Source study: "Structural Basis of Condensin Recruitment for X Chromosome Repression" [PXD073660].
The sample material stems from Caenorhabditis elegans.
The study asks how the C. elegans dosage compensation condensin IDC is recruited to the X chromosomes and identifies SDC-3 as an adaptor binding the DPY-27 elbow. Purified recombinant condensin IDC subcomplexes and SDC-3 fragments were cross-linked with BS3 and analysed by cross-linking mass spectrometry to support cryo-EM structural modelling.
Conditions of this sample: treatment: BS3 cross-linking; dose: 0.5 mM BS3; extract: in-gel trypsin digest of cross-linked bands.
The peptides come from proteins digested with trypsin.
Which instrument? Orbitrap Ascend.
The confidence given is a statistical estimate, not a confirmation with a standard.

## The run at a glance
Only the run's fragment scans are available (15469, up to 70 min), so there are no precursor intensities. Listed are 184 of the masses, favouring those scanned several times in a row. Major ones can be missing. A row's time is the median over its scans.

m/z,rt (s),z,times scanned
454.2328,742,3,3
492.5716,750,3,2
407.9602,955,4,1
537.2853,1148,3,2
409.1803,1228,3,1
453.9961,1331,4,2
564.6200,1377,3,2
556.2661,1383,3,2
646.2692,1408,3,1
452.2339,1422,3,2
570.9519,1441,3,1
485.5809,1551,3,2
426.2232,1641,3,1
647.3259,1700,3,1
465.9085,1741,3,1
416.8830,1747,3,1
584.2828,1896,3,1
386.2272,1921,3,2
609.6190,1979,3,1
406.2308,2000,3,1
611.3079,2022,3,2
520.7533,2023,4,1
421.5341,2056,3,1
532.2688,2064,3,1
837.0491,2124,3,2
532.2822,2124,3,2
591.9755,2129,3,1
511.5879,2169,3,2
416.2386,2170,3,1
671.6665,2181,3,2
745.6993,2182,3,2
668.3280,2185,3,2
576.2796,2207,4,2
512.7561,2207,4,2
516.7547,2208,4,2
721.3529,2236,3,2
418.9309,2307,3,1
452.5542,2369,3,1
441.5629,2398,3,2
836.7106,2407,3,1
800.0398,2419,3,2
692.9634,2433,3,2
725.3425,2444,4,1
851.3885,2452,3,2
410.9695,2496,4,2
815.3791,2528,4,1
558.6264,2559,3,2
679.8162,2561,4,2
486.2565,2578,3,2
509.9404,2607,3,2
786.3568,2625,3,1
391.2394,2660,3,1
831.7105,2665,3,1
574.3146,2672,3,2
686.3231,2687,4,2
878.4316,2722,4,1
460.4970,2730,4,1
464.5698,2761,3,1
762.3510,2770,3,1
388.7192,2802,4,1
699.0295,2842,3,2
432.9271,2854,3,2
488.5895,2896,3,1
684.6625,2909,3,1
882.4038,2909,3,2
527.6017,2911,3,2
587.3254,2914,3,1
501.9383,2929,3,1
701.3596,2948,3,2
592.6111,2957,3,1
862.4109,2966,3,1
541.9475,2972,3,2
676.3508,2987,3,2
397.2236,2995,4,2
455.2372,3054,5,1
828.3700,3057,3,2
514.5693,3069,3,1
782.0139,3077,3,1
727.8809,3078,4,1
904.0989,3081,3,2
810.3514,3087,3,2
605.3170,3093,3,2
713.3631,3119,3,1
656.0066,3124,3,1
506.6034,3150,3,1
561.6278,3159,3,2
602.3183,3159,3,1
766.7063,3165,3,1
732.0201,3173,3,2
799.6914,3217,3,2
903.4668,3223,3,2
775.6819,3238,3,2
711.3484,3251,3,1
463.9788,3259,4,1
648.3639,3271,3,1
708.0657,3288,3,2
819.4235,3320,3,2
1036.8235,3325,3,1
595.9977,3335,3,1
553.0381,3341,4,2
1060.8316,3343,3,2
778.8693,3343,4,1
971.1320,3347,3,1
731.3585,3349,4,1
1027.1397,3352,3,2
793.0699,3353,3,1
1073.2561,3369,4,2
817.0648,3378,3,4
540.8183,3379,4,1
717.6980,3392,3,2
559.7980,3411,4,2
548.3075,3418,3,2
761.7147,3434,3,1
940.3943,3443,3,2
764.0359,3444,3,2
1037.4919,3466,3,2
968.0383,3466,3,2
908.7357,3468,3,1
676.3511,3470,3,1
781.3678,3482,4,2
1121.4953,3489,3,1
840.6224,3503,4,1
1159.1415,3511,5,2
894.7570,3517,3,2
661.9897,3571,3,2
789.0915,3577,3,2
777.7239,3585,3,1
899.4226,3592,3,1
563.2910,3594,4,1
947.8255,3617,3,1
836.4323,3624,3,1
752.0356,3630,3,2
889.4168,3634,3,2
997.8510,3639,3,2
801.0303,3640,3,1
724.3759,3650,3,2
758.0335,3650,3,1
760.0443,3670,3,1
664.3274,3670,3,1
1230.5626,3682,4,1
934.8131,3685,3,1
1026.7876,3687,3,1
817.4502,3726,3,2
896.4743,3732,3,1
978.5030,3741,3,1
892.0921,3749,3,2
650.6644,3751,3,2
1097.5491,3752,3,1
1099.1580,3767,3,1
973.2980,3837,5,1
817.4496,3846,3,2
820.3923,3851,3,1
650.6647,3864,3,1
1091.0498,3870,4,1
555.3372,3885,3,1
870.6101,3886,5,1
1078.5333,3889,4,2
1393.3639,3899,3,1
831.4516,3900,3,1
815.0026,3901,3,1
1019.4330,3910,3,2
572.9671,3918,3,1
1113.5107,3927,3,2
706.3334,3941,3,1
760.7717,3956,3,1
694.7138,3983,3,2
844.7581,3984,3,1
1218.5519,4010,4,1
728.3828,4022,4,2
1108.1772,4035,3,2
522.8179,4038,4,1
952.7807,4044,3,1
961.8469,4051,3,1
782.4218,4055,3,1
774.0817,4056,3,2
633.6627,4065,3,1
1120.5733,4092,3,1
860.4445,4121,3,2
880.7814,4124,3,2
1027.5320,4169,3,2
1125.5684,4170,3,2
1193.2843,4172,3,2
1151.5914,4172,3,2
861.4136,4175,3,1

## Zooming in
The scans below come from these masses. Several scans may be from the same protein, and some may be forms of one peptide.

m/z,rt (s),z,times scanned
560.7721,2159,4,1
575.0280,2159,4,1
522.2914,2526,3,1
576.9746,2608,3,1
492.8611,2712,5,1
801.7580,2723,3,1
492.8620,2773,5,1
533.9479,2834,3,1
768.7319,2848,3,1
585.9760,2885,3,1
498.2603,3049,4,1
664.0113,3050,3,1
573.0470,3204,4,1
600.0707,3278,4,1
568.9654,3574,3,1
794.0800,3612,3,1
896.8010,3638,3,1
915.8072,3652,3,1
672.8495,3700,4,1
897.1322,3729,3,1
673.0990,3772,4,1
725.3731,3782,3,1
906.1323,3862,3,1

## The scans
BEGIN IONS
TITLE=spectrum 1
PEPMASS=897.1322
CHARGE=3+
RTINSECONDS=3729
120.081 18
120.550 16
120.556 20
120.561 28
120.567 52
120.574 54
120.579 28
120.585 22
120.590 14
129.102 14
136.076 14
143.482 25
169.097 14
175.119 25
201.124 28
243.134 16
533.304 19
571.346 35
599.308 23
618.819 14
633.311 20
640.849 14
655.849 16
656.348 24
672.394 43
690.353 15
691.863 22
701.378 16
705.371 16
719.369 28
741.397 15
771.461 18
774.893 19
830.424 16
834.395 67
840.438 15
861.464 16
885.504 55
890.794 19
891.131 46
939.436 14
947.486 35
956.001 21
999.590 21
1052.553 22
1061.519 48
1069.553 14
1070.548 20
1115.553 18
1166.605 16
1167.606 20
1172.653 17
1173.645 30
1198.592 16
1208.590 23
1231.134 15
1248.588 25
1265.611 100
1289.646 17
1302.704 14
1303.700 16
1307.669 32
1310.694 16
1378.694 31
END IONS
Putative peptide: EVDEIN[+0.9840]KQLQLLGFNIDADTEKR
Estimated confidence: very low
Other contenders: EVDEINKQLQLLGFNIDADTEKR selected as M+1, very low; EVDEINKQLQ[+0.9840]LLGFNIDADTEKR, very low; EVDEINKQ[+0.9840]LQLLGFNIDADTEKR, very low
Fragment assignments for the first candidate:
mz,ion
120.08,imm F
175.12,y1
201.12,a2
243.13,int. EI
533.30,y4
633.31,y11^2
656.35,b11^2
719.37,y6
741.40,b13^2
834.40,y7
891.13,precursor-H2O^3
939.44,b8-H2O
947.49,y8
1052.55,y18^2
1061.52,y9
1070.55,b9
1198.59,b10
1208.59,y10
1231.13,y21^2
1248.59,y11-NH3
1265.61,y11
1378.69,y12

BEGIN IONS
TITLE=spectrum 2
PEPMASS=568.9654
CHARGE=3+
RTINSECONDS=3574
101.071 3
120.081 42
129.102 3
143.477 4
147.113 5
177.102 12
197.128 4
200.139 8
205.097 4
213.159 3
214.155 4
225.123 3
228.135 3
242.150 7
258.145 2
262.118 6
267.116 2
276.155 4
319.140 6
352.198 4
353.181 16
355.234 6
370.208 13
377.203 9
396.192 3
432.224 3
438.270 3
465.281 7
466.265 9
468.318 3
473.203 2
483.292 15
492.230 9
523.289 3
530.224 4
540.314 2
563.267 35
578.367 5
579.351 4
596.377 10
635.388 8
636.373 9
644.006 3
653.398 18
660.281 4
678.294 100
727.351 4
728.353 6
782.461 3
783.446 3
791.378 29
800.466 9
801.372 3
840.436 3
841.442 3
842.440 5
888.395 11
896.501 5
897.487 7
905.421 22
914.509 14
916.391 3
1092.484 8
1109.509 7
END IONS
Putative peptide: QLQLLGFNIDADTEK
Estimated confidence: very high
Fragment assignments:
mz,ion
101.07,a1
120.08,imm F
129.10,y1-H2O
147.11,y1
177.10,int. GF-CO
200.14,int. NI-CO
205.10,int. GF
214.16,a2
225.12,b2-NH3
228.14,int. NI
242.15,b2
258.15,y2-H2O
262.12,int. FN
276.16,y2
319.14,int. GFN
352.20,b3-H2O
353.18,b3-NH3
355.23,int. LQL
370.21,b3
377.20,y3
396.19,y7^2
432.22,int. LGFN
465.28,b4-H2O
466.27,b4-NH3
468.32,int. LQLL
483.29,b4
492.23,y4
563.27,y5
578.37,b5-H2O
579.35,b5-NH3
596.38,b5
635.39,b6-H2O
636.37,b6-NH3
653.40,b6
660.28,y6-H2O
678.29,y6
782.46,b7-H2O
783.45,b7-NH3
791.38,y7
800.47,b7
888.40,y8-NH3
896.50,b8-H2O
897.49,b8-NH3
905.42,y8
914.51,b8
1092.48,y10-NH3
1109.51,y10

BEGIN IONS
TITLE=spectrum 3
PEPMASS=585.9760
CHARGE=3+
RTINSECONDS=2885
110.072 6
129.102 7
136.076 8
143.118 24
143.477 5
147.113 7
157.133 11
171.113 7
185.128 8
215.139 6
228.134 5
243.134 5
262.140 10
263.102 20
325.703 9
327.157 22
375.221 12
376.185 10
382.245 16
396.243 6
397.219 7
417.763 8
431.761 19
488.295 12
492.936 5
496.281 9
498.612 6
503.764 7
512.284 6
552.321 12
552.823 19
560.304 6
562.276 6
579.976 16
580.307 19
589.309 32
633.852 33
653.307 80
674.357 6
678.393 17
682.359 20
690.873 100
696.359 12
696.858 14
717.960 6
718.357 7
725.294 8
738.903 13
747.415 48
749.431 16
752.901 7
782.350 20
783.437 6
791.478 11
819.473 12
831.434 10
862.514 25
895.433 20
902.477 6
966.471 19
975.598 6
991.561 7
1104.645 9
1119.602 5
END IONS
Putative peptide: [+27.9949]-YALNYQRPPLHIDK
Estimated confidence: moderate
Fragment assignments:
mz,ion
110.07,imm H
129.10,y1-H2O
136.08,imm Y
147.11,y1
262.14,y2
263.10,b2
375.22,y3
376.19,b3
488.30,y8^2
498.61,y12^3
512.28,y4
552.32,y9^2
562.28,int. NYQR
579.98,precursor-H2O^3
580.31,precursor-NH3^3
633.85,y10^2
690.87,y11^2
747.42,y12^2
819.47,y7

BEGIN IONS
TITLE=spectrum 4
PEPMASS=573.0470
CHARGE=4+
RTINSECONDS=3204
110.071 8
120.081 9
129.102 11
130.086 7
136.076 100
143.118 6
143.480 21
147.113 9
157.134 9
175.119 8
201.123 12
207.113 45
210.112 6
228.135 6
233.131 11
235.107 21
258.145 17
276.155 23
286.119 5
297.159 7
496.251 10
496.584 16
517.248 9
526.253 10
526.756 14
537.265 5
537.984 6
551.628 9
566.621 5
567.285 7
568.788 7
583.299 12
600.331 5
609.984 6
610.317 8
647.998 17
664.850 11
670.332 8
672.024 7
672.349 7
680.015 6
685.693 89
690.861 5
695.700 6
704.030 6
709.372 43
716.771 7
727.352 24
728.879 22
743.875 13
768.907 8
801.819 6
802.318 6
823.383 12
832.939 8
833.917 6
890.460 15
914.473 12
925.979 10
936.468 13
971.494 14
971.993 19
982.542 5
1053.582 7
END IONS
Putative peptide: YALNYQRPPLHIDK[+42.0106]FDEK
Estimated confidence: high
Fragment assignments:
mz,ion
110.07,imm H
120.08,imm F
129.10,y1-H2O
130.09,y1-NH3
136.08,imm Y
143.12,imm K(ac)
147.11,y1
207.11,a2
228.14,int. LN
235.11,b2
258.15,y2-H2O
276.16,y2
537.27,y8^2
568.79,precursor-NH3^4
609.98,y14^3
610.32,y14^3 13C
648.00,y15^3
685.69,y16^3
690.86,y11^2
709.37,y17^3
768.91,y12^2
823.38,y6
832.94,y13^2
914.47,y14^2
936.47,y7
971.49,y15^2
971.99,y15^2 13C

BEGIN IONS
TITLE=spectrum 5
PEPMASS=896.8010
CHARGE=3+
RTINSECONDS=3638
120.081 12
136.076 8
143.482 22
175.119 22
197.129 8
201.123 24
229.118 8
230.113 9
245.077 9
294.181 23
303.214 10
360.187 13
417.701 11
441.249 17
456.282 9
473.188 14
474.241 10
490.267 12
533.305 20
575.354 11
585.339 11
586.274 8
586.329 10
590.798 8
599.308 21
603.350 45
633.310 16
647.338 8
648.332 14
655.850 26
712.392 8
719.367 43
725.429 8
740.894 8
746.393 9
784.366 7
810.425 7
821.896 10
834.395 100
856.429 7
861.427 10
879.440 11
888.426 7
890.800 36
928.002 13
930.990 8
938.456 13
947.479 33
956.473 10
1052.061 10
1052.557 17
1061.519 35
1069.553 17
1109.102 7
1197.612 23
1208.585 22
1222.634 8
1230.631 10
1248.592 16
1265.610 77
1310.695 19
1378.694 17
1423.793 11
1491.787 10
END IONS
Putative peptide: EVDEINKQLQLLGFNIDADTEKR
Estimated confidence: very high
Fragment assignments:
mz,ion
120.08,imm F
175.12,y1
201.12,a2
229.12,b2
245.08,int. DE
303.21,y2
360.19,y6^2
417.70,y7^2
473.19,b4
474.24,y8^2
533.31,y4
586.27,b5
590.80,b10-NH3^2
599.31,b10^2
633.31,y11^2
647.34,b11-NH3^2
648.33,y5
655.85,b11^2
712.39,b12^2
719.37,y6
746.39,y13^2
810.43,y14^2
834.40,y7
890.80,precursor-H2O^3
928.00,b16^2
930.99,y16^2
938.46,b8-H2O
947.48,y8
956.47,b8
1052.06,y18^2
1052.56,y18^2 13C
1061.52,y9
1069.55,b9
1197.61,b10
1208.59,y10
1230.63,y21^2
1248.59,y11-NH3
1265.61,y11
1310.70,b11
1378.69,y12
1491.79,y13

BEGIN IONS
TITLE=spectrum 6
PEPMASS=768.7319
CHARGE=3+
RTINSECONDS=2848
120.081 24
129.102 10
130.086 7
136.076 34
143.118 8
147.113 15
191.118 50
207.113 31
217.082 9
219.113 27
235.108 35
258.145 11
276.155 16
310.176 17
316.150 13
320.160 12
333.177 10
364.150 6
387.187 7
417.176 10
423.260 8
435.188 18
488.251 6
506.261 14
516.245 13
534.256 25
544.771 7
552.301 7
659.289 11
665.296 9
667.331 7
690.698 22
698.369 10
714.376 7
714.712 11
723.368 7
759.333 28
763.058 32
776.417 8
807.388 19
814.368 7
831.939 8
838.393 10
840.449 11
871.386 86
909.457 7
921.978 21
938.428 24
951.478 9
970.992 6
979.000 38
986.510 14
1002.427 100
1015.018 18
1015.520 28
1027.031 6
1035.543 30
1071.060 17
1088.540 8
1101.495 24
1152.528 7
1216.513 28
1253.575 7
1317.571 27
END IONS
Compared with scan 4, this peptide measures about 15.01 Da heavier. Recurring here: scan 4's b2, y1 and y2. Shifted by that mass, divided by the ion's charge: that scan's y6 to 838.39, y7 to 951.48, y8^2 to 544.77, y11^2 to 698.37, y12^2 to 776.42.
Putative peptide: YALNYQRPPLHIDK[+57.0215]FDEK
Estimated confidence: low
Other contenders: YALNYQRPPLHIDKFD[+57.0215]EK, very low
The peaks do not settle the modification site.
Fragment assignments for the first candidate:
mz,ion
120.08,imm F
129.10,y1-H2O
130.09,y1-NH3
136.08,imm Y
147.11,y1
207.11,a2
235.11,b2
258.15,y2-H2O
276.16,y2
544.77,y8^2
690.70,y16^3
698.37,y11^2
714.38,y17^3
714.71,y17^3 13C
723.37,y5
763.06,precursor-NH3^3
776.42,y12^2
831.94,y13-NH3^2
838.39,y6
840.45,y13^2
909.46,b7
921.98,y14^2
951.48,y7
979.00,y15^2
1015.02,b16^2
1015.52,b16^2 13C
1027.03,y16-NH3^2
1035.54,y16^2
1071.06,y17^2
1088.54,y8

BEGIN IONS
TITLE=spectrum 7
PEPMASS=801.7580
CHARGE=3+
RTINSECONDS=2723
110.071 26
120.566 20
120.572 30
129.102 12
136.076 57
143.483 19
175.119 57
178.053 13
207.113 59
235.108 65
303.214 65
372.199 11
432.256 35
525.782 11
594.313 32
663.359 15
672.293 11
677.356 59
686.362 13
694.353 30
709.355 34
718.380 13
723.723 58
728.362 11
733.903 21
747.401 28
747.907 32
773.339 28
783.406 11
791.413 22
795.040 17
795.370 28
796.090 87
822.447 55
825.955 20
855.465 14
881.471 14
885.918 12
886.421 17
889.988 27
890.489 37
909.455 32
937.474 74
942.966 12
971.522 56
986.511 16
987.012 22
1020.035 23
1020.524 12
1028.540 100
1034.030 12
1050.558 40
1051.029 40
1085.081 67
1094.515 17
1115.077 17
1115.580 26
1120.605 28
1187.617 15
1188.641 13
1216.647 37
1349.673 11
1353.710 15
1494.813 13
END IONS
Against scan 4, the neutral mass is about 114.09 Da heavier. The peaks in common include that scan's b2. Shifted by that mass, divided by the ion's charge: that scan's y6 to 937.47 (y7 here), y7 to 1050.56 (y8 here), y8^2 to 594.31 (y9^2 here), y11^2 to 747.91 (y12^2 here), y12^2 to 825.96 (y13^2 here).
Putative peptide: YALNYQRPPLHIDKFDEKR
Estimated confidence: very high
Fragment assignments:
mz,ion
110.07,imm H
136.08,imm Y
175.12,y1
207.11,a2
235.11,b2
303.21,y2
432.26,y3
525.78,y8^2
594.31,y9^2
677.36,b11^2
694.35,y5
723.72,y17^3
733.90,b12^2
747.40,y18^3
747.91,y12^2
791.41,b13^2
796.09,precursor-NH3^3
822.45,y6
825.96,y13^2
855.47,b14^2
881.47,y14-NH3^2
889.99,y14^2
890.49,y14^2 13C
909.46,b7
937.47,y7
971.52,y15^2
986.51,b16^2
987.01,b16^2 13C
1020.04,y16-NH3^2
1028.54,y16^2
1050.56,y8
1051.03,b17^2
1085.08,y17^2
1115.08,b18^2
1115.58,b18^2 13C
1120.61,y18^2
1187.62,y9
1216.65,b10
1353.71,b11
1494.81,y12

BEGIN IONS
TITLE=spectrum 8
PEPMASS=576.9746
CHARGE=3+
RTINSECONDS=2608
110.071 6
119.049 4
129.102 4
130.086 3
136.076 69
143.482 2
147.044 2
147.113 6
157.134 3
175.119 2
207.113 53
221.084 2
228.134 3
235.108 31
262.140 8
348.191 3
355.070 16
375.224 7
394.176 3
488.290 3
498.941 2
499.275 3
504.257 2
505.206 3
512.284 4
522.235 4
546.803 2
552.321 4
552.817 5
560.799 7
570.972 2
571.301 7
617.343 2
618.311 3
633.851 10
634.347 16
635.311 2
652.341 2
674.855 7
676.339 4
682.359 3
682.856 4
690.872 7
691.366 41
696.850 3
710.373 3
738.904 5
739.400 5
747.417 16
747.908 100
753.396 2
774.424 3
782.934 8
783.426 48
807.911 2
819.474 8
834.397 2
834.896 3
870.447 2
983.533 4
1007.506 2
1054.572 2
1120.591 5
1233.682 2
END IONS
Compared with scan 7, the neutral mass is about 674.35 Da lighter. Recurring here: that scan's b2. Shifted by that mass, divided by the ion's charge: scan 7's y16^2 to 691.37 (y11^2 here), y17^2 to 747.91 (y12^2 here), y17^3 to 498.94 (y12^3 here), y18^2 to 783.43 (y13^2 here).
Putative peptide: YALN[+0.9840]YQRPPLHIDK
Estimated confidence: low
Other contenders: YALNYQ[+0.9840]RPPLHIDK, low
The peaks do not settle the modification site.
Fragment assignments for the first candidate:
mz,ion
110.07,imm H
129.10,y1-H2O
130.09,y1-NH3
136.08,imm Y
147.11,y1
207.11,a2
235.11,b2
262.14,y2
348.19,b3
375.22,y3
488.29,y8^2
498.94,y12^3
499.28,y12^3 13C
512.28,y4
552.32,y9^2
570.97,precursor-H2O^3
571.30,precursor-NH3^3
633.85,y10^2
682.36,y11-H2O^2
682.86,y11-NH3^2
691.37,y11^2
738.90,y12-H2O^2
739.40,y12-NH3^2
747.91,y12^2
774.42,y13-H2O^2
783.43,y13^2
819.47,y7

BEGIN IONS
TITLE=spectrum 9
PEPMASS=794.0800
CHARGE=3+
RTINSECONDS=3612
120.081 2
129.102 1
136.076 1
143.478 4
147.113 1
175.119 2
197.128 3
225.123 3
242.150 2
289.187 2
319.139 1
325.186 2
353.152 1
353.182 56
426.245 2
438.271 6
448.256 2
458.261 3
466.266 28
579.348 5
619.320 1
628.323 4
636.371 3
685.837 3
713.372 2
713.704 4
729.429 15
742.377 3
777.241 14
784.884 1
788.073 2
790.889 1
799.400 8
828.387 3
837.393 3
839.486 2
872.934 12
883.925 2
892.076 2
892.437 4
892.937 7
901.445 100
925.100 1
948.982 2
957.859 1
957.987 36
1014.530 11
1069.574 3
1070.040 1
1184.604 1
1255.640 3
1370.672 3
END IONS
Putative peptide: [-17.0265]-QLQLLGFNIDADTEKREHAAK
Estimated confidence: very high
Fragment assignments:
mz,ion
120.08,imm F
129.10,y1-H2O
147.11,y1
197.13,a2
225.12,b2
242.15,int. LQ
289.19,y3
319.14,int. GFN
325.19,a3
353.18,b3
426.25,y4
438.27,a4
448.26,b4-H2O
466.27,b4
579.35,b5
619.32,y11-H2O^2
628.32,y11^2
636.37,b6
685.84,y12^2
742.38,y13^2
788.07,precursor-H2O^3
790.89,y14-NH3^2
799.40,y14^2
839.49,y7
872.93,y15^2
892.44,y16-H2O^2
892.94,y16-NH3^2
901.45,y16^2
948.98,y17-H2O^2
957.99,y17^2
1014.53,y18^2
1069.57,y9
1070.04,y19-NH3^2
1184.60,y10
1255.64,y11
1370.67,y12

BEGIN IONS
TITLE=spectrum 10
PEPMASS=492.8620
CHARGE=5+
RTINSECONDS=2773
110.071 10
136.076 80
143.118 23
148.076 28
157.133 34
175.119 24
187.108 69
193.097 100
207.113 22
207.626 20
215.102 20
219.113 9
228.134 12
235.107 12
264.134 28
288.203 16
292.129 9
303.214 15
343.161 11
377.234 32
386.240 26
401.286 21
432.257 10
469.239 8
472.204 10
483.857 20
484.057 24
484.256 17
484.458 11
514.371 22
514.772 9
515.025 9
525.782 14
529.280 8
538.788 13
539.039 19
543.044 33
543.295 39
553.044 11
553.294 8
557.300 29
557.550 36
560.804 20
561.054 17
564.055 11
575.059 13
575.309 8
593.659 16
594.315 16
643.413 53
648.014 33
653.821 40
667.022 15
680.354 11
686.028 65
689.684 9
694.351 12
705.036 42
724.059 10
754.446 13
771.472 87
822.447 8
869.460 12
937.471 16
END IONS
Against scan 7, this peptide measures about 57.02 Da heavier. Recurring here: that scan's y1, y2, y3, y5, y6, y7, y8^2 and y9^2. Moved by the same mass: that scan's b2 to 292.13.
Putative peptide: [+57.0215]-YALNYQRPPLHIDKFDEKR
Estimated confidence: low
Fragment assignments:
mz,ion
110.07,imm H
136.08,imm Y
175.12,y1
193.10,a1
207.63,y3-H2O^2
264.13,a2
292.13,b2
303.21,y2
432.26,y3
469.24,y7^2
525.78,y8^2
593.66,y14^3
594.32,y9^2
648.01,y15^3
686.03,y16^3
694.35,y5
822.45,y6
937.47,y7

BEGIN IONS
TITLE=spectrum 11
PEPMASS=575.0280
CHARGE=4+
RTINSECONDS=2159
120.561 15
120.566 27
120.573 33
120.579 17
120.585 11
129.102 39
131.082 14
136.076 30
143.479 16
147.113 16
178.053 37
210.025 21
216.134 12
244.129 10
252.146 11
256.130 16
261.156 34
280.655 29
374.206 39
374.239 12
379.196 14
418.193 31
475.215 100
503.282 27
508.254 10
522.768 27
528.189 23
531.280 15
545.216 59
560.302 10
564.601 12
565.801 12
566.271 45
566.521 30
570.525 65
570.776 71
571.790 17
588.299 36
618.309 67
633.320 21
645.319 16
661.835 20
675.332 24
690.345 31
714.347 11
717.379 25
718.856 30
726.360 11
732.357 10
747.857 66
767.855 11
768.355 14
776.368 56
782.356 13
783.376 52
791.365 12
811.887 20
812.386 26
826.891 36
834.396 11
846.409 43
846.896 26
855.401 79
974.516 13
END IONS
Putative peptide: SKSD[+57.0215]IGSADNYQKEVDEINK
Estimated confidence: low
Other contenders: SK[+57.0215]SDIGSADNYQKEVDEINK, very low
The peaks do not settle the modification site.
Fragment assignments for the first candidate:
mz,ion
129.10,y1-H2O
131.08,y2^2
136.08,imm Y
147.11,y1
216.13,b2
244.13,y2-NH3
252.15,y4^2
261.16,y2
374.24,y3
475.22,b4
503.28,y4
560.30,a5
570.53,precursor-H2O^4
570.78,precursor-NH3^4
588.30,b5
618.31,y5
633.32,y10^2
645.32,b6
690.35,y11^2
714.35,b7-H2O
717.38,y6
732.36,b7
747.86,y12^2
782.36,b14-NH3^2
783.38,y13^2
826.89,y14^2
846.90,y15-NH3^2
855.40,y15^2
974.52,y8

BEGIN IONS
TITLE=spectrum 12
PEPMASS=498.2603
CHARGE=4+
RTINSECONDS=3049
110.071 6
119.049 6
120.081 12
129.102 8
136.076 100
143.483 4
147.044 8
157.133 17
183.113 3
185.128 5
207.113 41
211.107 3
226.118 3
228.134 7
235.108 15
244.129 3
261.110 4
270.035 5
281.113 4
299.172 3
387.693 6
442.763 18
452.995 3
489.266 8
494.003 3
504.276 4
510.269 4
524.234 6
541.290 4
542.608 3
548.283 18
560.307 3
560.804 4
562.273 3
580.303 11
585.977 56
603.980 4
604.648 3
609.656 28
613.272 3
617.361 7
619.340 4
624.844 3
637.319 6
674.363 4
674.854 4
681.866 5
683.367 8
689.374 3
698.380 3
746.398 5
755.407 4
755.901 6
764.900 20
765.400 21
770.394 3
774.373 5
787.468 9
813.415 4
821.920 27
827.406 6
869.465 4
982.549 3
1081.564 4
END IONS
Relative to scan 7, the neutral mass is about 413.24 Da lighter. Shared peaks include scan 7's b2. Moved by the same mass, divided by the ion's charge: scan 7's y5 to 281.11 (y2 here), y7 to 524.23 (y4 here), y8 to 637.32 (y5 here), y9 to 774.37 (y6 here), y9^2 to 387.69 (y6^2 here).
Putative peptide: YALNYQRPPLHIDKFD
Estimated confidence: very high
Fragment assignments:
mz,ion
110.07,imm H
120.08,imm F
136.08,imm Y
157.13,int. AL-CO
185.13,int. AL
207.11,a2
228.13,int. LN
235.11,b2
244.13,int. DK
281.11,y2
299.17,int. ALN
387.69,y6^2
494.00,precursor-NH3^4
510.27,y12^3
524.23,y4
541.29,y9^2
548.28,y13^3
562.27,int. NYQR
585.98,y14^3
609.66,y15^3
619.34,y10^2
637.32,y5
674.36,y11-H2O^2
674.85,y11-NH3^2
683.37,y11^2
755.90,y12-H2O^2
764.90,y12^2
765.40,y12^2 13C
774.37,y6
821.92,y13^2
1081.56,y9

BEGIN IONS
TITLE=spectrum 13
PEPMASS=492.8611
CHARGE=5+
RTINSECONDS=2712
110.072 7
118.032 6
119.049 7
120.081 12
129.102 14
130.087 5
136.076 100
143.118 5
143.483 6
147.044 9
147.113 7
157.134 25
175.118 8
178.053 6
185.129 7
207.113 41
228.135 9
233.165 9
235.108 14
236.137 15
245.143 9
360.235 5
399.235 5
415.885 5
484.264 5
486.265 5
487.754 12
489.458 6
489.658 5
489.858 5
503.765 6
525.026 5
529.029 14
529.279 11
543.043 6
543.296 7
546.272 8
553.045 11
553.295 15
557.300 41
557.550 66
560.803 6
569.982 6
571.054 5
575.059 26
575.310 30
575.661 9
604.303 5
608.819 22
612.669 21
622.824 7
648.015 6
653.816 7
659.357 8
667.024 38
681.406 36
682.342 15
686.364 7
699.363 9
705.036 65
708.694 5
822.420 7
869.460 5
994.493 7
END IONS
Relative to scan 7, this peptide measures about 57.02 Da heavier. Recurring here: that scan's b2 and y1. Shifted by that mass, divided by the ion's charge: that scan's y2 to 360.24, y7 to 994.49, y9^2 to 622.82.
Putative peptide: YALNYQRPPLHIDKFDEK[+57.0215]R
Estimated confidence: moderate
Fragment assignments:
mz,ion
110.07,imm H
120.08,imm F
136.08,imm Y
157.13,int. AL-CO
175.12,y1
185.13,int. AL
207.11,a2
228.14,int. LN
235.11,b2
236.14,y3-H2O^2
245.14,y3^2
360.24,y2
489.46,precursor-NH3^5
489.66,precursor-NH3^5 13C
489.86,precursor-NH3^5 13C2
503.77,b8^2
569.98,y13^3
604.30,y4
608.82,b10^2
612.67,y14^3
622.82,y9^2
667.02,y15^3
705.04,y16^3
994.49,y7

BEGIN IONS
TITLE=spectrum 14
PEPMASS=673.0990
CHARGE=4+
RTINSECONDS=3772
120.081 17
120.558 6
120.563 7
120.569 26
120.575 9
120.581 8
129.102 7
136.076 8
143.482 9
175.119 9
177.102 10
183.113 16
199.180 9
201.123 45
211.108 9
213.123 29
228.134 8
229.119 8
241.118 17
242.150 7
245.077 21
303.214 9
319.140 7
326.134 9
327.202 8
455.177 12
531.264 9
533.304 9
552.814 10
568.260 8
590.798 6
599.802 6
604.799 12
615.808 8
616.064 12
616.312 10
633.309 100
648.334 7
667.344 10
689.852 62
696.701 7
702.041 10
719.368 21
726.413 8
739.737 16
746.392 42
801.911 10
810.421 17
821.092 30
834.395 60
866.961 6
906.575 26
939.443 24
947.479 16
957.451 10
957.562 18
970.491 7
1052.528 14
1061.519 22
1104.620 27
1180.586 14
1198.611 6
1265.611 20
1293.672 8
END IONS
Against scan 5, this peptide measures about 0.99 Da heavier. The peaks in common include scan 5's y6, y7, y8, y9, y11, y11^2, y13^2 and y14^2. Shifted by that mass, divided by the ion's charge: that scan's b8 to 957.45, b10^2 to 599.80.
Putative peptide: EVDEIN[+0.9840]KQLQLLGFNIDADTEKR
Estimated confidence: low
Other contenders: EVDEINKQ[+0.9840]LQLLGFNIDADTEKR, very low
The peaks do not settle the modification site.
Fragment assignments for the first candidate:
mz,ion
120.08,imm F
175.12,y1
201.12,a2
211.11,b2-H2O
228.13,int. NI
229.12,b2
242.15,int. QL
245.08,int. DE
303.21,y2
319.14,int. GFN
326.13,b3-H2O
455.18,b4-H2O
531.26,y9^2
533.30,y4
568.26,b5-H2O
590.80,b10-H2O^2
599.80,b10^2
604.80,y10^2
633.31,y11^2
648.33,y5
689.85,y12^2
702.04,y18^3
719.37,y6
739.74,y19^3
746.39,y13^2
801.91,y14-NH3^2
810.42,y14^2
821.09,y21^3
834.40,y7
866.96,y15^2
939.44,b8-H2O
947.48,y8
957.45,b8
1052.53,b9-H2O
1061.52,y9
1180.59,b10-H2O
1265.61,y11
1293.67,b11-H2O

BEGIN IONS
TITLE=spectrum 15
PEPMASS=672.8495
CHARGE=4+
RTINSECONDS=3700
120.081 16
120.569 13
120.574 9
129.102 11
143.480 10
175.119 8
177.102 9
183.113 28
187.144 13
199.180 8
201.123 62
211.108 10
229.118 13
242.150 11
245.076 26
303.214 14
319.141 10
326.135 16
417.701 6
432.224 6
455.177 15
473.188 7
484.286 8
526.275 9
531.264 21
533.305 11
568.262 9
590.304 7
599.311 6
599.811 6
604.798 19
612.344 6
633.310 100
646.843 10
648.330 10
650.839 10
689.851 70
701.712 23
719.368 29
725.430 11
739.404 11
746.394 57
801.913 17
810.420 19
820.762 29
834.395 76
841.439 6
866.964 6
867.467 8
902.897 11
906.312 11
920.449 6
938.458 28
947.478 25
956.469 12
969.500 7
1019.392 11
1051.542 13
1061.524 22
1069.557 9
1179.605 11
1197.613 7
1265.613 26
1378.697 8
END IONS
Same neutral mass as scan 5, in a different charge state. The peaks in common include that scan's y7^2, y8, y9, y11, y11^2, y12, y13^2 and y14^2.
Putative peptide: EVDEINKQLQLLGFNIDADTEKR
Estimated confidence: very high
Fragment assignments:
mz,ion
120.08,imm F
175.12,y1
201.12,a2
211.11,b2-H2O
229.12,b2
242.15,int. QL
245.08,int. DE
303.21,y2
319.14,int. GFN
326.14,b3-H2O
417.70,y7^2
432.22,int. LGFN
455.18,b4-H2O
473.19,b4
484.29,int. INKQ
526.28,b9-H2O^2
531.26,y9^2
533.31,y4
568.26,b5-H2O
590.30,b10-H2O^2
599.31,b10^2
599.81,b10^2 13C
604.80,y10^2
633.31,y11^2
646.84,b11-H2O^2
648.33,y5
689.85,y12^2
701.71,y18^3
719.37,y6
739.40,y19^3
746.39,y13^2
801.91,y14-NH3^2
810.42,y14^2
820.76,y21^3
834.40,y7
866.96,y15^2
867.47,y15^2 13C
938.46,b8-H2O
947.48,y8
956.47,b8
1051.54,b9-H2O
1061.52,y9
1069.56,b9
1179.61,b10-H2O
1197.61,b10
1265.61,y11
1378.70,y12

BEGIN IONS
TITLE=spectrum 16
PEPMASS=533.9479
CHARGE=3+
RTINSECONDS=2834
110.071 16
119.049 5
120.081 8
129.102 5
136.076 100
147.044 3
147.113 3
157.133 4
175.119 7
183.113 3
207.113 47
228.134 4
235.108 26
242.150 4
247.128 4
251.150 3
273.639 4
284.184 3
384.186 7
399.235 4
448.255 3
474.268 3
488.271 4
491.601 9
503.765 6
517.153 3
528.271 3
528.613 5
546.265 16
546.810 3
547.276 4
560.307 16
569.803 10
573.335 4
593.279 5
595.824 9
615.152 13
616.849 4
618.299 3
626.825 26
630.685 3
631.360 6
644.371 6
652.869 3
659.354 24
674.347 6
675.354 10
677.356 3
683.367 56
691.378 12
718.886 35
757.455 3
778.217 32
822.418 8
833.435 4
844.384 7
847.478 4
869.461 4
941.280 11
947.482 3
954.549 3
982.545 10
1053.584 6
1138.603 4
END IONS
Relative to scan 12, this peptide measures about 390.19 Da lighter. The peaks in common include that scan's b2. Shifted by that mass, divided by the ion's charge: that scan's y5 to 247.13 (y2 here), y6 to 384.19 (y3 here), y9 to 691.38 (y6 here), y11^2 to 488.27 (y8^2 here), y12^2 to 569.80 (y9^2 here).
Putative peptide: YALNYQRPPLHID
Estimated confidence: very high
Fragment assignments:
mz,ion
110.07,imm H
136.08,imm Y
207.11,a2
228.13,int. LN
235.11,b2
247.13,y2
251.15,int. LH
384.19,y3
488.27,y8^2
528.27,precursor-NH3^3
569.80,y9^2
626.83,y10^2
677.36,b11^2
683.37,y11^2
691.38,y6
718.89,y12^2
847.48,y7
1138.60,y9

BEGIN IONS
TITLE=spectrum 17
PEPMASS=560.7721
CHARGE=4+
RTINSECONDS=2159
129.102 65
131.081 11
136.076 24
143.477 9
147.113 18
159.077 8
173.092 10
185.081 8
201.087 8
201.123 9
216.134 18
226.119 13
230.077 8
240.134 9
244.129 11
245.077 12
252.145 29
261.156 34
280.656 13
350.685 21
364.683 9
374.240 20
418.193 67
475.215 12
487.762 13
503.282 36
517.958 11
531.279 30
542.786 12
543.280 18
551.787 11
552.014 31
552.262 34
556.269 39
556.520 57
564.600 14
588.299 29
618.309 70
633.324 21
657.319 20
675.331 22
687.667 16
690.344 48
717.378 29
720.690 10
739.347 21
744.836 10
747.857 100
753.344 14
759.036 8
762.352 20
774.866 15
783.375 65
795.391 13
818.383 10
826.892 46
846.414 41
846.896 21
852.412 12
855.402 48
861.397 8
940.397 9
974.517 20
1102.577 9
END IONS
Putative peptide: SKSDIGSADNYQKEVDEINK
Estimated confidence: very high
Fragment assignments:
mz,ion
129.10,y1-H2O
131.08,y2^2
136.08,imm Y
147.11,y1
159.08,int. SA
201.09,b4-NH3^2
216.13,b2
230.08,int. DN
244.13,y2-NH3
245.08,int. DE
252.15,y4^2
261.16,y2
364.68,b8-H2O^2
374.24,y3
418.19,b4
487.76,y8^2
503.28,y4
531.28,b5
542.79,y9-H2O^2
543.28,y9-NH3^2
551.79,y9^2
556.27,precursor-H2O^4
556.52,precursor-NH3^4
588.30,b6
618.31,y5
633.32,y10^2
657.32,b7-H2O
675.33,b7
690.34,y11^2
717.38,y6
739.35,y12-NH3^2
747.86,y12^2
753.34,b14-H2O^2
762.35,b14^2
774.87,y13-NH3^2
783.38,y13^2
818.38,y14-NH3^2
826.89,y14^2
846.41,y7
846.90,y15-NH3^2
855.40,y15^2
861.40,b9
974.52,y8
1102.58,y9

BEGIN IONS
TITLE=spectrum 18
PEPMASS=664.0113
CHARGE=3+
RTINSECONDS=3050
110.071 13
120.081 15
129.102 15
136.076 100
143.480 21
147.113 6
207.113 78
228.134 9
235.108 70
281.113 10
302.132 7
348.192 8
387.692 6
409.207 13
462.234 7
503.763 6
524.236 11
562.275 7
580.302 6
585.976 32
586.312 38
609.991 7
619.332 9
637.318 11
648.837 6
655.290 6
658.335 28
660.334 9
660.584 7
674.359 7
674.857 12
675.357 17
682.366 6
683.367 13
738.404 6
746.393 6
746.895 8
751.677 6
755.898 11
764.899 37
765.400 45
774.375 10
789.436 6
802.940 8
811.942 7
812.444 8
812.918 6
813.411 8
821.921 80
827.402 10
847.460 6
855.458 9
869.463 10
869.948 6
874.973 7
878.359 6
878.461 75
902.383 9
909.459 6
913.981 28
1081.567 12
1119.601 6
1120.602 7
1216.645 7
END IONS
The same neutral mass as scan 12, in a different charge state and at about the same time. Recurring here: scan 12's y6, y6^2, y9, y10^2, y11^2, y12^2, y13^2 and y14^3.
Putative peptide: YALNYQRPPLHIDKFD
Estimated confidence: very high
Fragment assignments:
mz,ion
110.07,imm H
120.08,imm F
136.08,imm Y
207.11,a2
228.13,int. LN
235.11,b2
281.11,y2
348.19,b3
387.69,y6^2
409.21,y3
462.23,b4
503.76,b8^2
524.24,y4
562.28,int. NYQR
585.98,y14^3
586.31,y14^3 13C
619.33,y10^2
637.32,y5
658.34,precursor-NH3^3
674.36,y11-H2O^2
674.86,y11-NH3^2
675.36,y11-NH3^2 13C
683.37,y11^2
755.90,y12-H2O^2
764.90,y12^2
765.40,y12^2 13C
774.38,y6
812.92,y13-H2O^2
813.41,y13-NH3^2
821.92,y13^2
855.46,b14^2
869.95,y14-NH3^2
878.46,y14^2
909.46,b7
913.98,y15^2
1081.57,y9
1216.65,b10

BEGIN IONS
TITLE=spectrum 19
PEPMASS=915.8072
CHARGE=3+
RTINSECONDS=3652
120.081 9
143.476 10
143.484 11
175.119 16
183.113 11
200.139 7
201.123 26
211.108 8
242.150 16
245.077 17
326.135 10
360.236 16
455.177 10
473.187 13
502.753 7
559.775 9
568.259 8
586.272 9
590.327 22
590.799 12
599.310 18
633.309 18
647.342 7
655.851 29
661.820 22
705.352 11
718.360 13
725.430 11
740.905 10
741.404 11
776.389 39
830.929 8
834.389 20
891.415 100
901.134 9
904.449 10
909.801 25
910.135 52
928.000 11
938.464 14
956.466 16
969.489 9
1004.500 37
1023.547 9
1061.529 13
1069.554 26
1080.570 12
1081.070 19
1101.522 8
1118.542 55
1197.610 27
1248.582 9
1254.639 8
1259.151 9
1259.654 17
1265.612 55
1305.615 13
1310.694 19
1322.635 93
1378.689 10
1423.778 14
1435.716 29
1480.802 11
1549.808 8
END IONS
Compared with scan 5, the neutral mass is about 57.02 Da heavier. The peaks in common include scan 5's b8, b9, b10, b10^2, b11, b11^2, b16^2 and y1. Shifted by that mass, divided by the ion's charge: that scan's b12^2 to 740.91 (b13^2 here), y2 to 360.24, y4 to 590.33, y5 to 705.35, y6 to 776.39.
Putative peptide: EVDEINKQLQLLGFNIDADTEK[+57.0215]R
Estimated confidence: moderate
Fragment assignments:
mz,ion
120.08,imm F
175.12,y1
201.12,a2
211.11,b2-H2O
242.15,int. QL
245.08,int. DE
326.14,b3-H2O
360.24,y2
455.18,b4-H2O
473.19,b4
502.75,y8^2
559.78,y9^2
568.26,b5-H2O
586.27,b5
590.33,y4
590.80,b10-NH3^2
599.31,b10^2
633.31,y10^2
647.34,b11-NH3^2
655.85,b11^2
661.82,y11^2
705.35,y5
718.36,y12^2
740.91,b13^2
741.40,b13^2 13C
776.39,y6
891.42,y7
909.80,precursor-H2O^3
910.14,precursor-NH3^3
928.00,b16^2
938.46,b8-H2O
956.47,b8
1004.50,y8
1023.55,y17^2
1069.55,b9
1080.57,y18^2
1081.07,y18^2 13C
1101.52,y9-NH3
1118.54,y9
1197.61,b10
1248.58,y10-NH3
1259.15,y21^2
1259.65,y21^2 13C
1265.61,y10
1305.62,y11-NH3
1310.69,b11
1322.64,y11
1423.78,b12
1435.72,y12
1480.80,b13

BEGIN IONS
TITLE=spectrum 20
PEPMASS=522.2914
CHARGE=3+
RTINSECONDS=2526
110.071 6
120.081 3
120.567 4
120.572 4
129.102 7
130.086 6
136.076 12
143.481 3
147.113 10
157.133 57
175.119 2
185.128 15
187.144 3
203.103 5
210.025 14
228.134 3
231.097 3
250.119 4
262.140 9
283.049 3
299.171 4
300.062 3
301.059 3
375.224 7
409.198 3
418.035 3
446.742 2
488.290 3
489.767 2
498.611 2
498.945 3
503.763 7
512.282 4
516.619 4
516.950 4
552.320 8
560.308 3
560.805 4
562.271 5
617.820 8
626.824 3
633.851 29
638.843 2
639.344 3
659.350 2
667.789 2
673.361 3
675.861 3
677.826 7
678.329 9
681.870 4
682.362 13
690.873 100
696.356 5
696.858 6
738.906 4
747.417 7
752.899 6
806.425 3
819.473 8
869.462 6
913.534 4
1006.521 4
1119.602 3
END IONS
Putative peptide: ALNYQRPPLHIDK
Estimated confidence: very high
Fragment assignments:
mz,ion
110.07,imm H
129.10,y1-H2O
130.09,y1-NH3
136.08,imm Y
147.11,y1
157.13,a2
185.13,b2
228.13,int. LN
262.14,y2
299.17,b3
375.22,y3
488.29,y8^2
498.61,y12^3
498.95,y12^3 13C
512.28,y4
516.62,precursor-NH3^3
516.95,precursor-NH3^3 13C
552.32,y9^2
562.27,int. NYQR
633.85,y10^2
681.87,y11-H2O^2
682.36,y11-NH3^2
690.87,y11^2
738.91,y12-NH3^2
747.42,y12^2
819.47,y7

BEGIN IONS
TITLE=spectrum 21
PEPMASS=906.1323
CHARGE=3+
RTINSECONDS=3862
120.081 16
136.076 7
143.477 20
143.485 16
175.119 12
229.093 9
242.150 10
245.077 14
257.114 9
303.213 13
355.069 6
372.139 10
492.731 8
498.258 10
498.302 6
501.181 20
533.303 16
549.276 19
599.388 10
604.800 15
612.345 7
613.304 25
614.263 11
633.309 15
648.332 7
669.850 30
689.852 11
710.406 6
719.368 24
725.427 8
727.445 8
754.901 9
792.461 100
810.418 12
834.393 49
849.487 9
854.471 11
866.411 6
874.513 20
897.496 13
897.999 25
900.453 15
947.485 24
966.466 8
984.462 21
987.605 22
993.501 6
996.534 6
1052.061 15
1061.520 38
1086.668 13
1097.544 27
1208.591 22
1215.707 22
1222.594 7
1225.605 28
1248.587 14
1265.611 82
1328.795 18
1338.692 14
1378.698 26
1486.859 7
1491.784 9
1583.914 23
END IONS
Against scan 5, the neutral mass is about 27.99 Da heavier. The peaks in common include that scan's y9, y10, y11, y11^2, y12, y13, y14^2 and y18^2. Moved by the same mass: that scan's b2 to 257.11, b4 to 501.18, b5 to 614.26, b8 to 984.46, b9 to 1097.54.
Putative peptide: [+27.9949]-EVDEINKQLQLLGFNIDADTEKR
Estimated confidence: high
Fragment assignments:
mz,ion
120.08,imm F
175.12,y1
242.15,int. QL
245.08,int. DE
257.11,b2
303.21,y2
372.14,b3
492.73,b8^2
498.30,int. KQLQ
501.18,b4
533.30,y4
549.28,b9^2
604.80,y10^2
613.30,b10^2
614.26,b5
633.31,y11^2
648.33,y5
669.85,b11^2
689.85,y12^2
719.37,y6
754.90,b13^2
810.42,y14^2
834.39,y7
900.45,precursor-NH3^3
947.49,y8
984.46,b8
1052.06,y18^2
1061.52,y9
1097.54,b9
1208.59,y10
1225.61,b10
1248.59,y11-NH3
1265.61,y11
1338.69,b11
1378.70,y12
1491.78,y13

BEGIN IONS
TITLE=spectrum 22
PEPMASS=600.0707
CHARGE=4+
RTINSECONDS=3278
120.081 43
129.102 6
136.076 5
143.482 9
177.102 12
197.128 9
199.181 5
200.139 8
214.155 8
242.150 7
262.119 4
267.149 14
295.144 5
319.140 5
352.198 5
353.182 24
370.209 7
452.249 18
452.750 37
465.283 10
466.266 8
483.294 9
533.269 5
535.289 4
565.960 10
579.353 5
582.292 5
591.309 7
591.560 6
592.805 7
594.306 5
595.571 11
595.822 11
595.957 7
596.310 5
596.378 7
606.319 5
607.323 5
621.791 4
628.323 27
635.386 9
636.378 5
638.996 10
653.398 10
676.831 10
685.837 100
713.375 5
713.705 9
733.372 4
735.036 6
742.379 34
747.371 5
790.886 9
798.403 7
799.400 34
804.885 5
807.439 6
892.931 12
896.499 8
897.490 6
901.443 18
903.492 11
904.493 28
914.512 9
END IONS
Relative to scan 9, the neutral mass is about 17.04 Da heavier. The peaks in common include scan 9's y11^2, y12^2, y13^2, y14^2 and y16^2. Shifted by that mass: that scan's b3 to 370.21, b4 to 483.29, b5 to 596.38, b6 to 653.40.
Putative peptide: QLQLLGFNIDADTEKREHAAK
Estimated confidence: very high
Fragment assignments:
mz,ion
120.08,imm F
129.10,y1-H2O
200.14,y2-H2O
214.16,a2
242.15,b2
262.12,int. FN
319.14,int. GFN
352.20,b3-H2O
353.18,b3-NH3
370.21,b3
465.28,b4-H2O
466.27,b4-NH3
483.29,b4
533.27,y14^3
535.29,y9^2
579.35,b5-NH3
582.29,y15^3
592.81,y10^2
595.57,precursor-H2O^4
595.82,precursor-H2O^4 13C
596.38,b5
628.32,y11^2
635.39,b6-H2O
636.38,b6-NH3
639.00,y17^3
653.40,b6
676.83,y12-H2O^2
685.84,y12^2
733.37,y13-H2O^2
742.38,y13^2
790.89,y14-NH3^2
799.40,y14^2
892.93,y16-NH3^2
896.50,b8-H2O
897.49,b8-NH3
901.44,y16^2
914.51,b8

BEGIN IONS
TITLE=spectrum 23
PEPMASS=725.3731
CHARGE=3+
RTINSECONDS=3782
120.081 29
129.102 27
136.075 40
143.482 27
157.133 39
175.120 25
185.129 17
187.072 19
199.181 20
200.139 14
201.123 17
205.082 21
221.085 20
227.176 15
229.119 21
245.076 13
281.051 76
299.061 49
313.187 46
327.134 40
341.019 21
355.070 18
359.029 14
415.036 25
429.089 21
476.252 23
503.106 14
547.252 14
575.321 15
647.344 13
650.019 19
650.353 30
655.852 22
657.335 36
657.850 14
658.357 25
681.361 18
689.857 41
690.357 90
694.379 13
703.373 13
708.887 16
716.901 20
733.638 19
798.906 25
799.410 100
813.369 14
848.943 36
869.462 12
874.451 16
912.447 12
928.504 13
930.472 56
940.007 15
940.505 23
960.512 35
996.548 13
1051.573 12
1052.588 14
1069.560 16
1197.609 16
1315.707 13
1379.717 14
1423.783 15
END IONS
Relative to scan 15, the neutral mass is about 514.27 Da lighter. Shared peaks include scan 15's b2, b9 and b10.
Putative peptide: EVDEINKQLQLLGFNIDAD
Estimated confidence: moderate
Fragment assignments:
mz,ion
120.08,imm F
187.07,y2-H2O
201.12,a2
205.08,y2
229.12,b2
647.34,b11-NH3^2
655.85,b11^2
1069.56,b9
1197.61,b10
1423.78,b12

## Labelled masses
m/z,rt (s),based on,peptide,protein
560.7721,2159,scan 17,SKSDIGSADNYQKEVDEINK,mix-1
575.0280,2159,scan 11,SKSD[+57.0215]IGSADNYQKEVDEINK (only a guess),"mix-1, if the peptide is right"
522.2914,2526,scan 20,ALNYQRPPLHIDK,mix-1
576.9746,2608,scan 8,YALN[+0.9840]YQRPPLHIDK (site uncertain),mix-1
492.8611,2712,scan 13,YALNYQRPPLHIDKFDEK[+57.0215]R (uncertain),"mix-1, if the peptide is right"
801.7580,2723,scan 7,YALNYQRPPLHIDKFDEKR,mix-1
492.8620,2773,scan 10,[+57.0215]-YALNYQRPPLHIDKFDEKR (uncertain),"mix-1, if the peptide is right"
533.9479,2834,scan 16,YALNYQRPPLHID,mix-1
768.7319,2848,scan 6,YALNYQRPPLHIDK[+57.0215]FDEK (uncertain),"mix-1, if the peptide is right"
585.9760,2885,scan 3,[+27.9949]-YALNYQRPPLHIDK (uncertain),"mix-1, if the peptide is right"
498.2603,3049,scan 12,YALNYQRPPLHIDKFD,mix-1
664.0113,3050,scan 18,YALNYQRPPLHIDKFD,mix-1
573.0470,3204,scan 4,YALNYQRPPLHIDK[+42.0106]FDEK,mix-1
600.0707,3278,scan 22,QLQLLGFNIDADTEKREHAAK,mix-1
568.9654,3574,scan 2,QLQLLGFNIDADTEK,mix-1
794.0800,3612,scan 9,[-17.0265]-QLQLLGFNIDADTEKREHAAK,mix-1
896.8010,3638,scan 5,EVDEINKQLQLLGFNIDADTEKR,mix-1
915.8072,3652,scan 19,EVDEINKQLQLLGFNIDADTEK[+57.0215]R (uncertain),"mix-1, if the peptide is right"
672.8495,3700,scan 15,EVDEINKQLQLLGFNIDADTEKR,mix-1
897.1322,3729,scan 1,EVDEIN[+0.9840]KQLQLLGFNIDADTEKR (modification uncertain),mix-1
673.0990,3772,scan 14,EVDEIN[+0.9840]KQLQLLGFNIDADTEKR (site uncertain),mix-1
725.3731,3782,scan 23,EVDEINKQLQLLGFNIDAD (uncertain),"mix-1, if the peptide is right"
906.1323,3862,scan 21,[+27.9949]-EVDEINKQLQLLGFNIDADTEKR,mix-1

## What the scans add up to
- Scans 1, 2, 4, 5, 7, 8, 9, 12, 14, 15, 16, 17, 18, 20, 21 and 22: 10 peptides of Mitotic chromosome and X-chromosome-associated protein mix-1 (mix-1, Q09591). These scans cover residues 443-483 and 507-525 of its 1244 residues. Scans 3, 6, 10, 11, 13, 19 and 23 may belong here too.